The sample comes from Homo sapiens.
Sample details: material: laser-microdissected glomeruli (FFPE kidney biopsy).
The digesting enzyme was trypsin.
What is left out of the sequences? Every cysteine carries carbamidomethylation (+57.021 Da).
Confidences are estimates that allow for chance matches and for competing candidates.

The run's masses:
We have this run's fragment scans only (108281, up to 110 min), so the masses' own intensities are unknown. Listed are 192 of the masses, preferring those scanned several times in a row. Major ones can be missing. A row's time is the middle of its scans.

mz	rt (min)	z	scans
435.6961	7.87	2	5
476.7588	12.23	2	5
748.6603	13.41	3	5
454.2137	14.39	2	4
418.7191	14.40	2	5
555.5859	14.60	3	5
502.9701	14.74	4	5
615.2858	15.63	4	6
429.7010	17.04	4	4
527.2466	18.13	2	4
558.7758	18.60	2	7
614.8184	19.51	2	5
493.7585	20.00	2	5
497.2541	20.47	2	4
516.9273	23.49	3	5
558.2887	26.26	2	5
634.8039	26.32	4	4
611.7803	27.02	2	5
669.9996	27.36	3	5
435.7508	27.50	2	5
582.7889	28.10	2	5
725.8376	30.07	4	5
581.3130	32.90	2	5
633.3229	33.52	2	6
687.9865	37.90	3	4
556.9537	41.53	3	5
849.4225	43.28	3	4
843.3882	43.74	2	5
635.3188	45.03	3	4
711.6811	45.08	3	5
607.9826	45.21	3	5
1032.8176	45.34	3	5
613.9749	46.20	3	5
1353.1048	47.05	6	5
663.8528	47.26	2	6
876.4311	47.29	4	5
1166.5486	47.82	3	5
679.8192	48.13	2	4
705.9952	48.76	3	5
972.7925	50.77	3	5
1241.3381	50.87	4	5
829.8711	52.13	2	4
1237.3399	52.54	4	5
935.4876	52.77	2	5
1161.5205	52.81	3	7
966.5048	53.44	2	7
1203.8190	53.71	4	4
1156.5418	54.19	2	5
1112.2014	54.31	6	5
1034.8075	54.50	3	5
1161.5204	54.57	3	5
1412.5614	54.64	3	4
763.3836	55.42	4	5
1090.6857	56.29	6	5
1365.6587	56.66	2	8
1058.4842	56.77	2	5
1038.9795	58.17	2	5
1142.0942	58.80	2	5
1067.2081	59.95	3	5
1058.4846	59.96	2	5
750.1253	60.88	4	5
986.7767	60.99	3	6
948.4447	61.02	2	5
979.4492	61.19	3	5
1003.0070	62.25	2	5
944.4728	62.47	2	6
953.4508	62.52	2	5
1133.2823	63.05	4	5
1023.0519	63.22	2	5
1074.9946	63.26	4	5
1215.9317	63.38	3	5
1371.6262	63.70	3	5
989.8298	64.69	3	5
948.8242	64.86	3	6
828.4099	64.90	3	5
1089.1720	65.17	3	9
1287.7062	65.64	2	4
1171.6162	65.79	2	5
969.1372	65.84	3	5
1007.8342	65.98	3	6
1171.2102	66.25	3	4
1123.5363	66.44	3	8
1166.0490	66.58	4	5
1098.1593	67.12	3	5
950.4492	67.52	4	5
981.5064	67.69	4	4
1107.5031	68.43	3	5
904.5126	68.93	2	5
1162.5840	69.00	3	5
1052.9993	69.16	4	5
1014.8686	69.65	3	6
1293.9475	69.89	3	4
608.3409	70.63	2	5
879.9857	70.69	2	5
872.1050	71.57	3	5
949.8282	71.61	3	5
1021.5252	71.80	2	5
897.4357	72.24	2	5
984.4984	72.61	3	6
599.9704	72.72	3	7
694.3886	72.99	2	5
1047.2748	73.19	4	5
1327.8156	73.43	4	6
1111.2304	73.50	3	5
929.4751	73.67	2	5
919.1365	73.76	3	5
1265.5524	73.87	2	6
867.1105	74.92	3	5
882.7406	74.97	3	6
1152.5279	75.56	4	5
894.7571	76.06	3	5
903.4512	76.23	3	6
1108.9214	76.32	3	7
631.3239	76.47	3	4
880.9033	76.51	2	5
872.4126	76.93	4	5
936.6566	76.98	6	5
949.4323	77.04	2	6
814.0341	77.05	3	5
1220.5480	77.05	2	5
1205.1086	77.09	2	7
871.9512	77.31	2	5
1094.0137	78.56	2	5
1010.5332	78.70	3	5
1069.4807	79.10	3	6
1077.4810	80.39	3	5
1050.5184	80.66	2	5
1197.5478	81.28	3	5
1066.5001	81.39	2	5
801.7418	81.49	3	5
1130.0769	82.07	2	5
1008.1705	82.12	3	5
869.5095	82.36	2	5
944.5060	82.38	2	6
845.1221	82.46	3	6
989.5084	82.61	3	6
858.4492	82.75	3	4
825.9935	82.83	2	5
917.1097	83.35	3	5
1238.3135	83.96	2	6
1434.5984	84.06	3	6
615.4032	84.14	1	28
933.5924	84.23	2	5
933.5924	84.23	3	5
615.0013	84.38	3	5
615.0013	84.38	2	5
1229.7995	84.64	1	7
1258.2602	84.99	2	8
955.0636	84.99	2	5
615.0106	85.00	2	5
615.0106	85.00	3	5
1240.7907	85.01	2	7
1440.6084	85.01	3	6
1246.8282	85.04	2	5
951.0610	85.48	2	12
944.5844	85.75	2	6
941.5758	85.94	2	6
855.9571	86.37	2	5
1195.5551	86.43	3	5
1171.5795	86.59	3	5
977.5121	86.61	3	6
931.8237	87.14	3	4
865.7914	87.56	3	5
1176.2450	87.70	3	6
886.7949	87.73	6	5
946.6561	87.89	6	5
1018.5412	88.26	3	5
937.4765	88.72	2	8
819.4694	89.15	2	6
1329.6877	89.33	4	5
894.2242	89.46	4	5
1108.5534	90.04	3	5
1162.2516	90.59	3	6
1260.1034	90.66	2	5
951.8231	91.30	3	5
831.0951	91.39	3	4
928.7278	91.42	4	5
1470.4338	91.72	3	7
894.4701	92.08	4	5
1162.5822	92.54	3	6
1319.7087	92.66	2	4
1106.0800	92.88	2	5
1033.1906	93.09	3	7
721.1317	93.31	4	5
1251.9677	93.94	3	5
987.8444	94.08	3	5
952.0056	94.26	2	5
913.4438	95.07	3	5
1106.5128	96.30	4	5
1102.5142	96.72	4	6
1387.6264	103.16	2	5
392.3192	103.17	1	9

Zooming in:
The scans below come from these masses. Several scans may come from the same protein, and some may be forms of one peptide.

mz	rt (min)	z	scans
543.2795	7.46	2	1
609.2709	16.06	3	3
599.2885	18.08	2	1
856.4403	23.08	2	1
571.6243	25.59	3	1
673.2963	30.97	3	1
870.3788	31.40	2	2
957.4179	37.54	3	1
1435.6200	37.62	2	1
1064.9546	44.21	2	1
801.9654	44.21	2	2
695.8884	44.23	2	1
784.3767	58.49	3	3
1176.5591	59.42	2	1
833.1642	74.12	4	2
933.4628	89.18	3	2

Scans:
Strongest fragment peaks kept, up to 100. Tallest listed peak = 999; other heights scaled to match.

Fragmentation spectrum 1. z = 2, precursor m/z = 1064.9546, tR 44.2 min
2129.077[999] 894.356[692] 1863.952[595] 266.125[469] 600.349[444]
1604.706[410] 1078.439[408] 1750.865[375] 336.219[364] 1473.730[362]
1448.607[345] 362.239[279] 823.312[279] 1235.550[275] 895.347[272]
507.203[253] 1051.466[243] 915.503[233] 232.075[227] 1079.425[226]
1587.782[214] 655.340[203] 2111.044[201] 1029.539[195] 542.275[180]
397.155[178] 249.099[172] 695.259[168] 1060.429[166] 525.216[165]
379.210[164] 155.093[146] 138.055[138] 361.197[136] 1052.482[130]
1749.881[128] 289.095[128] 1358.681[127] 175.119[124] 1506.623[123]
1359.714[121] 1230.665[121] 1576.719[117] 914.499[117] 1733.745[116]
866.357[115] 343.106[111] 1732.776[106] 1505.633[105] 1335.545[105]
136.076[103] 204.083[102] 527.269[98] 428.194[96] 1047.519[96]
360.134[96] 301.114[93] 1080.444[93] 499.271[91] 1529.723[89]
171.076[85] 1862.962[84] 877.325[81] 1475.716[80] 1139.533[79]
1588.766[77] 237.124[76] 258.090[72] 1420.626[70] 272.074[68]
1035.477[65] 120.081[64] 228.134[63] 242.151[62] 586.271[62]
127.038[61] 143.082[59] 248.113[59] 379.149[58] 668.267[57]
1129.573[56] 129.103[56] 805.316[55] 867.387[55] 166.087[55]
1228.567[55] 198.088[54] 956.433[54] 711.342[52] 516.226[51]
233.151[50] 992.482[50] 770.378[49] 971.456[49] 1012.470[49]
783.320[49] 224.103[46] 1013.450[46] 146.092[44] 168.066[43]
Annotation: 120.081 is Imm-F, 166.087 is y1, 237.124 is y2, 248.113 is b2-18, 249.099 is b2-17, 266.125 is b2, 360.134 is QCA internal, 397.155 is y3, 428.194 is PCLG internal, 507.203 is y4-18, 525.216 is y4, 527.269 is PCLGV internal, 668.267 is b12^2+, 695.259 is b6, 805.316 is b7-18, 823.312 is b7, 866.357 is a8, 877.325 is b8-17, 894.356 is b8, 1051.466 is y9, 1060.429 is b10-18, 1078.439 is b10, 1235.550 is y11, 1448.607 is b13, 1505.633 is b14, 1604.706 is b15, 1732.776 is b16
Interpretation: HQGPCDQAPSPCLGVQCAF 99%
From: Agrin (AGRN, O00468)

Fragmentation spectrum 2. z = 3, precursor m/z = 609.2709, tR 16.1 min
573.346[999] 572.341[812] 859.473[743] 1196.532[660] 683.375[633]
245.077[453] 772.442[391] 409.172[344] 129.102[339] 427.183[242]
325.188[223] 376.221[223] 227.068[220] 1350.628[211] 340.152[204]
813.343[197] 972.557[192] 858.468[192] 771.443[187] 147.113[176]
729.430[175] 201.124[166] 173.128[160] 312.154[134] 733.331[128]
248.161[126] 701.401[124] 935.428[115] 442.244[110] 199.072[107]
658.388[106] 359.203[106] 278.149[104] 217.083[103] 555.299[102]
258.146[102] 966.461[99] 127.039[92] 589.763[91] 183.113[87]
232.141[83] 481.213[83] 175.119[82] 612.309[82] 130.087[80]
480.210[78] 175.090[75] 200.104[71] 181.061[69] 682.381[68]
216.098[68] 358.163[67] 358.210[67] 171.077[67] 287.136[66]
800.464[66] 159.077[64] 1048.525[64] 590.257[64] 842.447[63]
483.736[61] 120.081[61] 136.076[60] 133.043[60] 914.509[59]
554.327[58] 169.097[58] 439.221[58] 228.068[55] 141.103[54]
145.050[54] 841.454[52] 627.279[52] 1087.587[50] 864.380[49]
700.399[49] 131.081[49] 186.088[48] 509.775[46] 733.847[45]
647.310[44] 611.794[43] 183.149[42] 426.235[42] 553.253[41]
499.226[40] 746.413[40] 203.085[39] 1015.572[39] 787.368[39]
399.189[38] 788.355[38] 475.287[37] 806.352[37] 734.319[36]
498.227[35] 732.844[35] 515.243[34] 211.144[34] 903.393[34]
Annotation: 133.043 is Imm-C(cam), 136.076 is Imm-Y, 173.128 is a2, 175.119 is y1, 183.113 is b2-18, 201.124 is b2, 232.141 is y2, 611.794 is y10^2+, 647.310 is y11^2+, 733.331 is y13^2+, 806.352 is y7, 813.343 is y14^2+, 903.393 is y8, 1350.628 is y12
Interpretation: VTCDGAYRPVCAQ[Deamidated]DGR 85%; alternatively something else 15%
From: Agrin (AGRN, O00468)

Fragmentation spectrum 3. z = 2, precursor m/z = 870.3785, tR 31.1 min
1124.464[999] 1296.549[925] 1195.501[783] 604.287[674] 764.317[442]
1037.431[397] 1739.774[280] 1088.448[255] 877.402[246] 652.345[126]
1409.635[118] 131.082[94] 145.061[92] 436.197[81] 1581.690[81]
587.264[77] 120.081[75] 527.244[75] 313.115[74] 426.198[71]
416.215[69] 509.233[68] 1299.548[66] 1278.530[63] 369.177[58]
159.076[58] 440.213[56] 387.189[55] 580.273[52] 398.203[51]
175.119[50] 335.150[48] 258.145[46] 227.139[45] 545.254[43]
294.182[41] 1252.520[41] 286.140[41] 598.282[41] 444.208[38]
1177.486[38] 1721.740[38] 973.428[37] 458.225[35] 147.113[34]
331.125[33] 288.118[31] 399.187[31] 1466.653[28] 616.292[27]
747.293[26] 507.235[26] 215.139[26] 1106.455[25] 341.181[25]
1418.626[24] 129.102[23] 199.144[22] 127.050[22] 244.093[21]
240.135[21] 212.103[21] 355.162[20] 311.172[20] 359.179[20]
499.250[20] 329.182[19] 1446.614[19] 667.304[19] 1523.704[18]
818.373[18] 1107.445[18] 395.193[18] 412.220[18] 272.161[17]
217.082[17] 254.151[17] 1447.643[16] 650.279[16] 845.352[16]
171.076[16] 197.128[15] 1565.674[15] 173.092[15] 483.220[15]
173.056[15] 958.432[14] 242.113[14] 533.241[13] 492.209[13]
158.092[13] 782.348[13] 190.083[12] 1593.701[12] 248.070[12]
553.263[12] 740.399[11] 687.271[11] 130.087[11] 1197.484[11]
Annotation: 131.082 is a2, 145.061 is DG-28 internal, 158.092 is y1-17, 159.076 is b2, 173.056 is DG internal, 173.092 is TA internal, 175.119 is y1, 197.128 is LT-18 internal, 215.139 is LT internal, 244.093 is ADG internal, 248.070 is SC internal, 254.151 is GLT-18 internal, 272.161 is GLT internal, 286.140 is DGL internal, 313.115 is b4-18, 331.125 is b4, 335.150 is y2, 387.189 is DGLT internal, 416.215 is a5, 426.198 is b5-18, 436.197 is y3, 444.208 is b5, 507.235 is y4, 527.244 is b6-18, 545.254 is b6, 587.264 is y5-17, 598.282 is b7-18, 604.287 is y5, 616.292 is b7, 747.293 is y6-17, 764.317 is y6, 845.352 is b9-18, 877.402 is y7, 958.432 is b10-18, 1037.431 is y8, 1106.455 is y9-18, 1107.445 is y9-17, 1124.464 is y9, 1177.486 is y10-18, 1195.501 is y10, 1278.530 is y11-18, 1296.549 is y11, 1409.635 is y12, 1466.653 is y13, 1581.690 is y14
Interpretation: SADGLTASCLCPATCR 99%
From: Agrin (AGRN, O00468)

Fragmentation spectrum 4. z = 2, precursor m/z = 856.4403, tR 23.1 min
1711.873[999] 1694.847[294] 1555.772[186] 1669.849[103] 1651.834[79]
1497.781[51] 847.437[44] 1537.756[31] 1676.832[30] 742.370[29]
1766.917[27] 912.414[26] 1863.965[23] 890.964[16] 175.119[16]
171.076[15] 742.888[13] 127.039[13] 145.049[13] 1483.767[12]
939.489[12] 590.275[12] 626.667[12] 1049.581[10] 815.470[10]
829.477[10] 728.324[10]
Annotation: 175.119 is y1, 590.275 is y5, 847.437 is precursor-18^2+, 1537.756 is b13, 1555.772 is y13, 1711.873 is precursor
Interpretation: RPEMLLRPESCPAR 60%; alternatively something else 40%
From: Agrin (AGRN, O00468), if the peptide is right

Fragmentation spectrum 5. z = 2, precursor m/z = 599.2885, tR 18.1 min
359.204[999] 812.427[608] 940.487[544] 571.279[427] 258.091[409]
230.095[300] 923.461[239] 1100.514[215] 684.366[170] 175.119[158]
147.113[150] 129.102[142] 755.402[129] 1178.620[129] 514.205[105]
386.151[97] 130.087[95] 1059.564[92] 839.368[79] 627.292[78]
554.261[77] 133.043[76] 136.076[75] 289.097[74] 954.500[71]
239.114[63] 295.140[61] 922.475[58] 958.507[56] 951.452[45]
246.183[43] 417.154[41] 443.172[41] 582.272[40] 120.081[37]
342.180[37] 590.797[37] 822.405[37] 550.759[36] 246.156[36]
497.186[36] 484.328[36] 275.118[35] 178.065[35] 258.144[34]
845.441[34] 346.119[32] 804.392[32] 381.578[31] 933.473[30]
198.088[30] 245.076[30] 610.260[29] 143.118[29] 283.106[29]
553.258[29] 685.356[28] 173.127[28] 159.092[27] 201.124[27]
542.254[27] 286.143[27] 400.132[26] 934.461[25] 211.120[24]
Annotation: 133.043 is Imm-C(cam), 175.119 is y1, 230.095 is a2, 258.091 is b2, 286.143 is y5^2+, 289.097 is CQ internal, 342.180 is y3-17, 346.119 is CQG internal, 359.204 is y3, 386.151 is b3, 417.154 is CQGA internal, 443.172 is b4, 497.186 is b5-17, 514.205 is b5, 542.254 is y10-17^2+, 550.759 is y10^2+, 554.261 is y5-17, 571.279 is y5, 610.260 is b6-17, 627.292 is b6, 684.366 is y6, 755.402 is y7, 812.427 is y8, 839.368 is b8, 922.475 is y9-18, 923.461 is y9-17, 940.487 is y9, 1100.514 is y10
Interpretation: PCQGALPDPSR 99%
From: Agrin (AGRN, O00468)

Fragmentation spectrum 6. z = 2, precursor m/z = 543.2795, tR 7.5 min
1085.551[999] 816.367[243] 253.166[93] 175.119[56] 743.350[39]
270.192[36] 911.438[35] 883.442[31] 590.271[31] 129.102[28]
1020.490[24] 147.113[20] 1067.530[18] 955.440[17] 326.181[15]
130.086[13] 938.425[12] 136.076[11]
Annotation: 175.119 is y1, 253.166 is b2-17, 270.192 is b2, 326.181 is y3-17, 590.271 is y5, 743.350 is b6, 816.367 is y7, 883.442 is a8, 911.438 is b8, 955.440 is y8-17, 1085.551 is precursor
Interpretation: LRPESCPAR 99%
From: Agrin (AGRN, O00468)

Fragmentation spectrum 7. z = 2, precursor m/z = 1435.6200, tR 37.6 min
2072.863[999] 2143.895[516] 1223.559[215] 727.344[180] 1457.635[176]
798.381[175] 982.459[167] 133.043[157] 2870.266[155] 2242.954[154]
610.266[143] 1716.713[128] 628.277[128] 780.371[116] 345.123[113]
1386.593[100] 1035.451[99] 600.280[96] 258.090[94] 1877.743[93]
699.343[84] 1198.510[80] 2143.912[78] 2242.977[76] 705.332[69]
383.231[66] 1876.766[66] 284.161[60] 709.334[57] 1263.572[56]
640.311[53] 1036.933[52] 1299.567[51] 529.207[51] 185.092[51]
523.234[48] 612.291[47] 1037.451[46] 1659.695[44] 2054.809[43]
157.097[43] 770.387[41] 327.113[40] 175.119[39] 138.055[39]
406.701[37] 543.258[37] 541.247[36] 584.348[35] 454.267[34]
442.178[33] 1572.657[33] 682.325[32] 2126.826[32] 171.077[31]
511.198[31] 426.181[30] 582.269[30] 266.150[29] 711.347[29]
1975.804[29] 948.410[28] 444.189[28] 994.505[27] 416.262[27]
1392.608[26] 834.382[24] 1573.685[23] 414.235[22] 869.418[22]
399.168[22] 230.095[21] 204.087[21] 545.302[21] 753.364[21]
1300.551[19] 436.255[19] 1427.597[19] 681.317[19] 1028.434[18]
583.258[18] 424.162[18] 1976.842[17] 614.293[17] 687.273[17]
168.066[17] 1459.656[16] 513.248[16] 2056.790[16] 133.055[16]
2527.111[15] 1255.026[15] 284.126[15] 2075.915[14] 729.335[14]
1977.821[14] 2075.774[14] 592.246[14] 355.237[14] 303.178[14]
Annotation: 133.043 is Imm-C(cam), 157.097 is a2, 175.119 is y1, 185.092 is b2, 230.095 is PC-28 internal, 258.090 is PC internal, 266.150 is PSV-18 internal, 284.161 is PSV internal, 303.178 is y2, 327.113 is b3-18, 345.123 is b3, 383.231 is PSVV internal, 416.262 is y3, 424.162 is b4-18, 442.178 is b4, 444.189 is CPSV internal, 454.267 is PSVVA internal, 511.198 is b5-18, 529.207 is b5, 541.247 is PCPSV internal, 545.302 is y4, 600.280 is a6, 610.266 is b6-18, 628.277 is b6, 640.311 is PCPSVV internal, 705.332 is y5, 709.334 is b7-18, 727.344 is b7, 770.387 is a8, 780.371 is b8-18, 798.381 is b8, 834.382 is y6, 948.410 is y7, 994.505 is b10, 1028.434 is y18-17^2+, 1035.451 is y8, 1036.933 is y18^2+, 1198.510 is y9, 1263.572 is y23^2+, 1299.567 is y10, 1386.593 is y11, 1457.635 is y12, 1572.657 is y13, 1659.695 is y14, 1716.713 is y15, 1876.766 is y16, 1975.804 is y17, 2072.863 is y18, 2143.895 is y19, 2242.977 is y20
Interpretation: SPCPSVVAPVCGSDASTYSNECELQR 99%
From: Agrin (AGRN, O00468)

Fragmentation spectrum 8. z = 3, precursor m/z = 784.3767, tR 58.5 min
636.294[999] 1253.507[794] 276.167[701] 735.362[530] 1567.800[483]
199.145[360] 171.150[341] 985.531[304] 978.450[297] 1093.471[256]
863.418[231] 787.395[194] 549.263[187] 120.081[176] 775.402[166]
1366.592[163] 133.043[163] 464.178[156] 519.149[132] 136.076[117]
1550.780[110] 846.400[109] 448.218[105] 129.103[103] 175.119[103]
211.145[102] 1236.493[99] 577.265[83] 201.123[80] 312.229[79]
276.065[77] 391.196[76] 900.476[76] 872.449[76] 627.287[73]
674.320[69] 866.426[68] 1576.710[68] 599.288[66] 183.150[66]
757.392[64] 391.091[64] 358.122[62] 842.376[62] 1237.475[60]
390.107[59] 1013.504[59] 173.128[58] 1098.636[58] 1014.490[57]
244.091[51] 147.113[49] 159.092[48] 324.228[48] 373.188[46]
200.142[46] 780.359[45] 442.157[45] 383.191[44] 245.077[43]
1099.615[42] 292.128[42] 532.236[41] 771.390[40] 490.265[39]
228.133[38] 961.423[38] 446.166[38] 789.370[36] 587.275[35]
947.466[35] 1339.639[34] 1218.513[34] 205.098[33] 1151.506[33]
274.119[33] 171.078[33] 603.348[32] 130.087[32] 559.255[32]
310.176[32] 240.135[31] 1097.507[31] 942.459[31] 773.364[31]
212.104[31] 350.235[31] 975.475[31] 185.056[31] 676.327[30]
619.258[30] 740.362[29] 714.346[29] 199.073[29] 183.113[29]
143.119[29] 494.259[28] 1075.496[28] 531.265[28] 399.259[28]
Annotation: 120.081 is Imm-F, 133.043 is Imm-C(cam), 171.150 is a2, 173.128 is IS-28 internal, 175.119 is y1, 183.113 is IS-18 internal, 183.150 is PL-28 internal, 199.145 is b2, 200.142 is QV-28 internal, 201.123 is IS internal, 205.098 is GF internal, 211.145 is PL internal, 228.133 is QV internal, 244.091 is N[Deamidated]Q internal, 274.119 is SGF-18 internal, 276.065 is CD internal, 276.167 is y2, 292.128 is SGF internal, 312.229 is b3, 324.228 is PLI internal, 373.188 is y3-18, 383.191 is GDPL internal, 391.091 is CDN[Deamidated] internal, 391.196 is y3, 399.259 is b4, 448.218 is y4, 519.149 is CDN[Deamidated]Q internal, 532.236 is y5-17, 549.263 is y5, 599.288 is PLICD internal, 603.348 is b6, 619.258 is y6-17, 636.294 is y6, 735.362 is y7, 757.392 is b8-18, 775.402 is b8, 780.359 is y14-17^2+, 846.400 is y8-17, 863.418 is y8, 872.449 is b9, 961.423 is y9-17, 978.450 is y9, 985.531 is b10, 1093.471 is y10, 1098.636 is b11, 1236.493 is y11-17, 1253.507 is y11, 1366.592 is y12, 1576.710 is y14
Interpretation: VVISGFGDPLICDN[Deamidated]QVSTGDTR 98%
From: Agrin (AGRN, O00468)

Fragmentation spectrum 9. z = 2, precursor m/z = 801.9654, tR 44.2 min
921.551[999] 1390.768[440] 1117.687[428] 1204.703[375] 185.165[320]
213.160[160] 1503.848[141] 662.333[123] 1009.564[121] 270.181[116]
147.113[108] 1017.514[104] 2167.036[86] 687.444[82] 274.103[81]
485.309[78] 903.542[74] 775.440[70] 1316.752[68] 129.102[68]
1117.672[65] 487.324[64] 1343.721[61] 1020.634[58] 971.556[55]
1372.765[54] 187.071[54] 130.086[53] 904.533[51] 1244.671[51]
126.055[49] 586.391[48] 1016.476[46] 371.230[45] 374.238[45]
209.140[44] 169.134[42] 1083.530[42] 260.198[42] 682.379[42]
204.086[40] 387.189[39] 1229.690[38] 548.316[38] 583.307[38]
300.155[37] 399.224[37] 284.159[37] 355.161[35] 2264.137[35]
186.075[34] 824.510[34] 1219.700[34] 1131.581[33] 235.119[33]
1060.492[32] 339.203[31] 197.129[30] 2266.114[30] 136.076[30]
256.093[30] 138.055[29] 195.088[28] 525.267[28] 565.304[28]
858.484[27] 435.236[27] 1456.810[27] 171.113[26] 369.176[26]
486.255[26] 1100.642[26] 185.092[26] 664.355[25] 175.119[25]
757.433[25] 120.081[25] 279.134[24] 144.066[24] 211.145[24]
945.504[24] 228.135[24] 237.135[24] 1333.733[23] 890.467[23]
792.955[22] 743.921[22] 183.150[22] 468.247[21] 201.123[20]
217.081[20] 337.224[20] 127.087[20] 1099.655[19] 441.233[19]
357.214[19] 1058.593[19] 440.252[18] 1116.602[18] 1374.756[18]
Annotation: 129.102 is y1-18, 130.086 is y1-17, 147.113 is y1, 169.134 is PV-28 internal, 171.113 is LG internal, 185.092 is SP internal, 185.165 is a2, 187.071 is GE internal, 197.129 is PV internal, 201.123 is TV internal, 213.160 is b2, 217.081 is ES internal, 228.135 is LN internal, 235.119 is PH internal, 256.093 is GES-18 internal, 260.198 is y2, 270.181 is b3, 274.103 is GES internal, 284.159 is SPV internal, 300.155 is LGE internal, 357.214 is y3-17, 371.230 is a4, 374.238 is y3, 387.189 is LGES internal, 399.224 is b4, 435.236 is VPHT internal, 468.247 is b5-18, 486.255 is b5, 487.324 is y4, 548.316 is PHTVL internal, 565.304 is b6-18, 583.307 is b6, 586.391 is y5, 682.379 is b7, 687.444 is y6, 743.921 is y14-17^2+, 792.955 is precursor-18^2+, 903.542 is y8-18, 904.533 is y8-17, 921.551 is y8, 1099.655 is y10-18, 1100.642 is y10-17, 1116.602 is b11, 1117.672 is y10, 1204.703 is y11, 1229.690 is b12, 1333.733 is y12, 1343.721 is b13, 1372.765 is y13-18, 1390.768 is y13, 1456.810 is b14, 1503.848 is y14
Interpretation: VLGESPVPHTVLNLK 99%
From: a variant or close relative of Agrin (AGRN, O00468)

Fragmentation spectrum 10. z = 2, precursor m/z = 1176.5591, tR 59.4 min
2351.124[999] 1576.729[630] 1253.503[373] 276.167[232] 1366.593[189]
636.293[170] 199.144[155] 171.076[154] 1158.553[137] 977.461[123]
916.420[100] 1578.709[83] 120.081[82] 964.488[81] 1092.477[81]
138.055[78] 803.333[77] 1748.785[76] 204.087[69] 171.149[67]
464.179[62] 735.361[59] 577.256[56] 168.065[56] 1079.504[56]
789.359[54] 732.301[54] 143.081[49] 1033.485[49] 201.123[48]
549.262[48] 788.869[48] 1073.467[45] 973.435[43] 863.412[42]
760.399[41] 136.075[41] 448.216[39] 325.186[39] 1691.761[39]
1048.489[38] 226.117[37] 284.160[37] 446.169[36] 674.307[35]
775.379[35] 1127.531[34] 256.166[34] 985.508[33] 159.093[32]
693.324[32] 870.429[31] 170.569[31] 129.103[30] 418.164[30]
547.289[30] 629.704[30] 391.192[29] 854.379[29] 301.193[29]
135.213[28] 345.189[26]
Annotation: 120.081 is Imm-F, 171.149 is a2, 199.144 is b2, 201.123 is IS internal, 276.167 is y2, 391.192 is y3, 448.216 is y4, 549.262 is y5, 636.293 is y6, 735.361 is y7, 788.869 is y14^2+, 863.412 is y8, 1253.503 is y11, 1366.593 is y12, 1576.729 is y14, 1691.761 is y15, 1748.785 is y16, 2351.124 is precursor
Interpretation: VVISGFGDPLICDN[Deamidated]QVSTGDTR with an M+1 precursor 85%; alternatively something else 15%
From: Agrin (AGRN, O00468)

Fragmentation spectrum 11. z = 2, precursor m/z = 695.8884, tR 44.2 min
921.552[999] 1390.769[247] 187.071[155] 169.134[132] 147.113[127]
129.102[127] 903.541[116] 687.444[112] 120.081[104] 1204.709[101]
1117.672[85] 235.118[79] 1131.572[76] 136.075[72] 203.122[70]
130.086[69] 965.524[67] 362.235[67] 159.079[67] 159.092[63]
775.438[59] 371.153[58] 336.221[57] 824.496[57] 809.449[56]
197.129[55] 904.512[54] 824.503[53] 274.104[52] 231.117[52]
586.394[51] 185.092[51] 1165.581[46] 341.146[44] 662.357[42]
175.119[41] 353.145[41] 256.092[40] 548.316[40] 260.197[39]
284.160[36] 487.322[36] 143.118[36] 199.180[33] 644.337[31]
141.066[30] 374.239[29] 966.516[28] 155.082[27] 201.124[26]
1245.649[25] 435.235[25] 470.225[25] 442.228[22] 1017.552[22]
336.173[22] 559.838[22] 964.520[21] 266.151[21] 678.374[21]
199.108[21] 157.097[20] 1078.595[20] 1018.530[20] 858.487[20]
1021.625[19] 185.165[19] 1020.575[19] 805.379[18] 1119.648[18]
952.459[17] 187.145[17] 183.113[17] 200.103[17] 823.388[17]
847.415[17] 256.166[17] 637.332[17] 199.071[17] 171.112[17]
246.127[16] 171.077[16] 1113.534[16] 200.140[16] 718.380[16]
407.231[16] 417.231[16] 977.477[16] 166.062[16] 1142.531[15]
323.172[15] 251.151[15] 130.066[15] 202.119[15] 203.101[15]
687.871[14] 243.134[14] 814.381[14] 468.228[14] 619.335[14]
Relative to scan 9, the neutral mass is about 212.15 Da lighter. Shared peaks include scan 9's y2, y3, y4, y5, y6, y8, y10 and y11. Moved by the same mass: scan 9's b4 to 187.071 (b2 here), b5 to 274.104 (b3 here), b6 to 371.153 (b4 here), b7 to 470.225 (b5 here), b12 to 1017.552 (b10 here).
Annotation: 129.102 is y1-18, 130.086 is y1-17, 147.113 is y1, 157.097 is SP-28 internal, 159.079 is a2, 169.134 is PV-28 internal, 183.113 is TV-18 internal, 185.092 is SP internal, 187.071 is b2, 197.129 is PV internal, 201.124 is TV internal, 235.118 is PH internal, 256.092 is b3-18, 260.197 is y2, 266.151 is SPV-18 internal, 274.104 is b3, 284.160 is SPV internal, 353.145 is b4-18, 371.153 is b4, 374.239 is y3, 435.235 is VPHT internal, 442.228 is a5, 470.225 is b5, 487.322 is y4, 548.316 is PHTVL internal, 586.394 is y5, 662.357 is PHTVLN internal, 687.444 is y6, 805.379 is b8, 824.496 is y7, 903.541 is y8-18, 904.512 is y8-17, 921.552 is y8, 1017.552 is b10, 1117.672 is y10, 1131.572 is b11, 1204.709 is y11, 1390.769 is precursor
Interpretation: GESPVPHTVLNLK 99%
From: a variant or close relative of Agrin (AGRN, O00468)

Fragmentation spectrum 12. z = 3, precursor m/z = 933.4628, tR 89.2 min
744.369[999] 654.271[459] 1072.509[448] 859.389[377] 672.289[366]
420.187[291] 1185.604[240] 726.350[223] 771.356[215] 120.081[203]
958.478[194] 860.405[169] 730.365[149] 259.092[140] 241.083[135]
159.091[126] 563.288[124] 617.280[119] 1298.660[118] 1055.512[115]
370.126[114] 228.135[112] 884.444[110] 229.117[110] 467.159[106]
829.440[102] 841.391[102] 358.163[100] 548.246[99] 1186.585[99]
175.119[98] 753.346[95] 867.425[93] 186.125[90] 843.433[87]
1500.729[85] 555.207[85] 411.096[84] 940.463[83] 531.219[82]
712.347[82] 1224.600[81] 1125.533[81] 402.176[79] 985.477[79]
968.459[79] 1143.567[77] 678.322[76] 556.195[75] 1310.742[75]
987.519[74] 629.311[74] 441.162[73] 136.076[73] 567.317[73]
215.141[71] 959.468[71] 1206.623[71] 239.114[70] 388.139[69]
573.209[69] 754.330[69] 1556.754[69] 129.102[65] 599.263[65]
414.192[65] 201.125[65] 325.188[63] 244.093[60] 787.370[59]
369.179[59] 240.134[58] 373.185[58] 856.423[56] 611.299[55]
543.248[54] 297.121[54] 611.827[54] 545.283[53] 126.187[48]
Annotation: 136.076 is Imm-Y, 201.125 is TV internal, 215.141 is LT internal, 228.135 is LN internal, 229.117 is VE internal, 239.114 is HT internal, 241.083 is b2-18, 259.092 is b2, 325.188 is PVQ internal, 358.163 is VEE internal, 370.126 is b3-18, 388.139 is b3, 402.176 is y3-18, 420.187 is y3, 441.162 is b4-18, 531.219 is y4-17, 548.246 is y4, 555.207 is b5-18, 556.195 is b5-17, 573.209 is b5, 629.311 is y5-18, 654.271 is b6-18, 672.289 is b6, 726.350 is y6-18, 744.369 is y6, 753.346 is b7-18, 754.330 is b7-17, 771.356 is b7, 841.391 is y7-18, 859.389 is y7, 867.425 is b8-17, 884.444 is b8, 940.463 is y8-18, 958.478 is y8, 968.459 is b9-17, 985.477 is b9, 1072.509 is y9, 1125.533 is b11-18, 1143.567 is b11, 1185.604 is y10, 1224.600 is b12-18, 1298.660 is y11, 1500.729 is b14, 1556.754 is y13
Interpretation: EEEANVVLTGTVEEILNVDPVQHTY 99%
From: Agrin (AGRN, O00468)

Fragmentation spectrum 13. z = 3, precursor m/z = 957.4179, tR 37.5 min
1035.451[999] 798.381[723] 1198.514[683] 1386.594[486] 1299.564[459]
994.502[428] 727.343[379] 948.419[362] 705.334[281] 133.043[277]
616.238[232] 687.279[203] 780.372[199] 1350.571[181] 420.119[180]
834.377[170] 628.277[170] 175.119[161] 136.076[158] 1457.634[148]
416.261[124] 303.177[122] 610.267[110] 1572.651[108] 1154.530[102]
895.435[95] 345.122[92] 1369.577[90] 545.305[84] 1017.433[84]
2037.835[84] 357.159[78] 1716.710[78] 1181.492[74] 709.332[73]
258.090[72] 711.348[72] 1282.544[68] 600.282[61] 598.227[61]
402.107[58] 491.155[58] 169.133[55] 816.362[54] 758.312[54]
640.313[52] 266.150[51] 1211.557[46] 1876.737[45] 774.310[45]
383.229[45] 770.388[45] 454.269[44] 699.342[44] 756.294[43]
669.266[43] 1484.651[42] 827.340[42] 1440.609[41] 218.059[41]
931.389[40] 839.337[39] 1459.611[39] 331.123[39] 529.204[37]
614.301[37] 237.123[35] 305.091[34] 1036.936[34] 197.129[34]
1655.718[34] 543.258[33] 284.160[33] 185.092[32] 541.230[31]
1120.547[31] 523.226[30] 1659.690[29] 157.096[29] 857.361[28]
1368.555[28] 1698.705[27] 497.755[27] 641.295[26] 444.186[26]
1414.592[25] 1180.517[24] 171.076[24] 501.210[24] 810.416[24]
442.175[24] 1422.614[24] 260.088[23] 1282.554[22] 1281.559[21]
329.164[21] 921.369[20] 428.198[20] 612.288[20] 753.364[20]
Same neutral mass as scan 7, at another charge and at about the same time. Recurring here: scan 7's y10, y11, y12, y13, y14, y15, y16 and y18^2+.
Annotation: 133.043 is Imm-C(cam), 136.076 is Imm-Y, 157.096 is a2, 169.133 is PV-28 internal, 175.119 is y1, 185.092 is b2, 197.129 is PV internal, 218.059 is CG internal, 258.090 is PC internal, 260.088 is GSD internal, 266.150 is PSV-18 internal, 284.160 is PSV internal, 303.177 is y2, 305.091 is CGS internal, 331.123 is SNE internal, 345.122 is b3, 357.159 is PVC internal, 383.229 is PSVV internal, 416.261 is y3, 420.119 is CGSD internal, 428.198 is APVC internal, 442.175 is b4, 454.269 is PSVVA internal, 491.155 is SNEC internal, 501.210 is a5, 529.204 is b5, 545.305 is y4, 600.282 is a6, 610.267 is b6-18, 616.238 is PVCGSD internal, 628.277 is b6, 640.313 is PCPSVV internal, 705.334 is y5, 709.332 is b7-18, 727.343 is b7, 770.388 is a8, 780.372 is b8-18, 798.381 is b8, 816.362 is y6-18, 834.377 is y6, 895.435 is b9, 931.389 is y7-17, 948.419 is y7, 994.502 is b10, 1017.433 is y8-18, 1035.451 is y8, 1036.936 is y18^2+, 1154.530 is b11, 1181.492 is y9-17, 1198.514 is y9, 1211.557 is b12, 1281.559 is y10-18, 1282.544 is y10-17, 1282.554 is y10-18 isotope, 1299.564 is y10, 1369.577 is y11-17, 1386.594 is y11, 1440.609 is y12-17, 1457.634 is y12, 1484.651 is b15, 1572.651 is y13, 1659.690 is y14, 1698.705 is y15-18, 1716.710 is y15, 1876.737 is y16
Interpretation: SPCPSVVAPVCGSDASTYSNECELQR 99%
From: Agrin (AGRN, O00468)

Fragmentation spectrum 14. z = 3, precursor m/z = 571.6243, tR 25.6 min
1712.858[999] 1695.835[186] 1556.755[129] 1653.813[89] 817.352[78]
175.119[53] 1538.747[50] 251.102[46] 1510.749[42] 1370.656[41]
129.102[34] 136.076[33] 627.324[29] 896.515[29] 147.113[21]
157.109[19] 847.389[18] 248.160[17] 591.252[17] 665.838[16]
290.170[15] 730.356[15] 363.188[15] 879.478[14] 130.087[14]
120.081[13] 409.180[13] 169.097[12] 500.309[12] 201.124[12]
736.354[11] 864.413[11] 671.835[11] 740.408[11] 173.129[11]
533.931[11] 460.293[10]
Annotation: -
Interpretation: no reliable match

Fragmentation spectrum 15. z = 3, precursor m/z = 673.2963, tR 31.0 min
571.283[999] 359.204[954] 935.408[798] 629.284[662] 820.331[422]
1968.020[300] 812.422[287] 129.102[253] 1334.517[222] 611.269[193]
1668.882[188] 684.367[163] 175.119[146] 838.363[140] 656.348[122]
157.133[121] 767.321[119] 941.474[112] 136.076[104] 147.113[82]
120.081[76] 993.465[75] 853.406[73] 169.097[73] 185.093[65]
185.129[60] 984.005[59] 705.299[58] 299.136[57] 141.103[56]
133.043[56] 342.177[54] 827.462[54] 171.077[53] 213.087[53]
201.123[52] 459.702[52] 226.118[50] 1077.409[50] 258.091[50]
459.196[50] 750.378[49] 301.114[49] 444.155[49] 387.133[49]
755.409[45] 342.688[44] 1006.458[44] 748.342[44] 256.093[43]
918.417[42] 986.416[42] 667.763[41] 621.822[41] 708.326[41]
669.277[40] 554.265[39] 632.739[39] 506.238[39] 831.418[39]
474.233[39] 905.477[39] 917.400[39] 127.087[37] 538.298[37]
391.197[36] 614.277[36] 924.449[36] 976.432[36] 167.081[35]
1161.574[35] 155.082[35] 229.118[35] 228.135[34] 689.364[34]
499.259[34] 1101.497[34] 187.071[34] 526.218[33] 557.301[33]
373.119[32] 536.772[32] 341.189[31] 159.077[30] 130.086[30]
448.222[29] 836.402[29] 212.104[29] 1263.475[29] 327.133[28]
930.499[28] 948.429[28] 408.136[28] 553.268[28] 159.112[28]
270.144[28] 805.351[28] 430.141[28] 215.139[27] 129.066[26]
Compared with scan 5, the neutral mass is about 820.30 Da heavier. Recurring here: scan 5's y1, y3, y5, y6, y7 and y8. Moved by the same mass: that scan's b4 to 1263.475 (b11 here), b5 to 1334.517 (b12 here).
Annotation: 120.081 is Imm-F, 127.087 is GP-28 internal, 129.066 is GA internal, 133.043 is Imm-C(cam), 155.082 is GP internal, 157.133 is AL-28 internal, 159.077 is Q[Deamidated]G-28 internal, 167.081 is PS-18 internal, 175.119 is y1, 185.093 is PS internal, 185.129 is AL internal, 187.071 is Q[Deamidated]G internal, 213.087 is DP internal, 258.091 is PC internal, 341.189 is y3-18, 342.177 is y3-17, 342.688 is y6^2+, 359.204 is y3, 373.119 is PCD internal, 387.133 is PCQ[Deamidated] internal, 391.197 is b3, 430.141 is DGPC internal, 444.155 is PCQ[Deamidated]G internal, 448.222 is b4, 459.196 is b8^2+, 459.702 is b8^2+ isotope, 474.233 is y4, 553.268 is y5-18, 554.265 is y5-17, 571.283 is y5, 667.763 is b12^2+, 684.367 is y6, 705.299 is b6, 755.409 is y7, 805.351 is y15-18^2+, 812.422 is y8, 820.331 is b7, 924.449 is y9-17, 941.474 is y9, 1077.409 is b9, 1101.497 is y10, 1263.475 is b11, 1334.517 is b12
Interpretation: KFDGPCDPCQ[Deamidated]GALPDPSR 99%
From: Agrin (AGRN, O00468)

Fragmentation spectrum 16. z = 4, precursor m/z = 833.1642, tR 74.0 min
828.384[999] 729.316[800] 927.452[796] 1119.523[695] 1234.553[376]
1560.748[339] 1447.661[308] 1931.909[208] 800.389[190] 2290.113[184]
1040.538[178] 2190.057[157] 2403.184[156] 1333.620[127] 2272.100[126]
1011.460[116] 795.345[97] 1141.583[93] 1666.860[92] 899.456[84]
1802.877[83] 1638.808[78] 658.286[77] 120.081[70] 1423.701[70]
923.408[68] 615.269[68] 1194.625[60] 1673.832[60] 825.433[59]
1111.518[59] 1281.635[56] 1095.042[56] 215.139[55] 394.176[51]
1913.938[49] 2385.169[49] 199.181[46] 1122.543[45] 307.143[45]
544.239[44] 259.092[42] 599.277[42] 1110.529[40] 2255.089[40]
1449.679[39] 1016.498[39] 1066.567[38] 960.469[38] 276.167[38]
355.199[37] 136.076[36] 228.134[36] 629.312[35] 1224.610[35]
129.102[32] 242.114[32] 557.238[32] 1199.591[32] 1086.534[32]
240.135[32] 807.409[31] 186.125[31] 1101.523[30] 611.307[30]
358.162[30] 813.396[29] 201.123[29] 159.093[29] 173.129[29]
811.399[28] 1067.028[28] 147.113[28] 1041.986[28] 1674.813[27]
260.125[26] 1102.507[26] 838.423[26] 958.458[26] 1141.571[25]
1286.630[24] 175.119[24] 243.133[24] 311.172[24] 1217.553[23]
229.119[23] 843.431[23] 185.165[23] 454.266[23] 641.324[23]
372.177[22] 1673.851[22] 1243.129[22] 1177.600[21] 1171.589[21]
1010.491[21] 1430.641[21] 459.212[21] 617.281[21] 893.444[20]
Annotation: 129.102 is y1-18, 136.076 is Imm-Y, 147.113 is y1, 173.129 is TV-28 internal, 201.123 is TV internal, 215.139 is LT internal, 228.134 is LN internal, 229.119 is VE internal, 242.114 is TGT-18 internal, 243.133 is EI internal, 259.092 is EE internal, 260.125 is TGT internal, 307.143 is y2, 358.162 is VEE internal, 372.177 is EEI internal, 394.176 is y3, 459.212 is TVEE internal, 544.239 is b4, 557.238 is y4, 615.269 is b5, 641.324 is b12-18^2+, 658.286 is y5, 729.316 is b6, 795.345 is y6, 800.389 is a7, 828.384 is b7, 899.456 is a8, 923.408 is y7, 927.452 is b8, 1040.538 is b9, 1101.523 is y9-18, 1102.507 is y9-17, 1119.523 is y9, 1141.583 is b10, 1234.553 is y10, 1281.635 is b12-18, 1333.620 is y11, 1430.641 is y12-17, 1447.661 is y12, 1560.748 is y13, 1638.808 is b15-18, 1673.832 is y14, 1802.877 is y15, 1931.909 is y16, 2272.100 is y20-18, 2290.113 is y20, 2385.169 is y21-18, 2403.184 is y21
Interpretation: REEEANVVLTGTVEEILNVDPVQHTYSCK 99%
From: Agrin (AGRN, O00468)

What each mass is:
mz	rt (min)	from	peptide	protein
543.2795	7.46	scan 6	LRPESCPAR	AGRN
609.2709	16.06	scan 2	VTCDGAYRPVCAQ[Deamidated]DGR	AGRN
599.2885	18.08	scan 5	PCQGALPDPSR	AGRN
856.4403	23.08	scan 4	RPEMLLRPESCPAR (uncertain)	AGRN, if the peptide is right
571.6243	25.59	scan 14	no label	-
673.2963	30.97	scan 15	KFDGPCDPCQ[Deamidated]GALPDPSR	AGRN
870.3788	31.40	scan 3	SADGLTASCLCPATCR	AGRN
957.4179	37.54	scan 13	SPCPSVVAPVCGSDASTYSNECELQR	AGRN
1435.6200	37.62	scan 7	SPCPSVVAPVCGSDASTYSNECELQR	AGRN
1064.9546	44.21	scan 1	HQGPCDQAPSPCLGVQCAF	AGRN
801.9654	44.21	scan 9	VLGESPVPHTVLNLK	a variant or close relative of AGRN
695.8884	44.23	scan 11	GESPVPHTVLNLK	a variant or close relative of AGRN
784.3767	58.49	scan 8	VVISGFGDPLICDN[Deamidated]QVSTGDTR	AGRN
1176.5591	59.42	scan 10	VVISGFGDPLICDN[Deamidated]QVSTGDTR with an M+1 precursor	AGRN
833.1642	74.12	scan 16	REEEANVVLTGTVEEILNVDPVQHTYSCK	AGRN
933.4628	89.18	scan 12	EEEANVVLTGTVEEILNVDPVQHTY	AGRN

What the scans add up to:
- Scans 1, 2, 3, 5, 6, 7, 8, 9, 10, 11, 12, 13, 15 and 16: 12 peptides of Agrin (AGRN, O00468) or of its close relatives. Scan 4 may belong here too.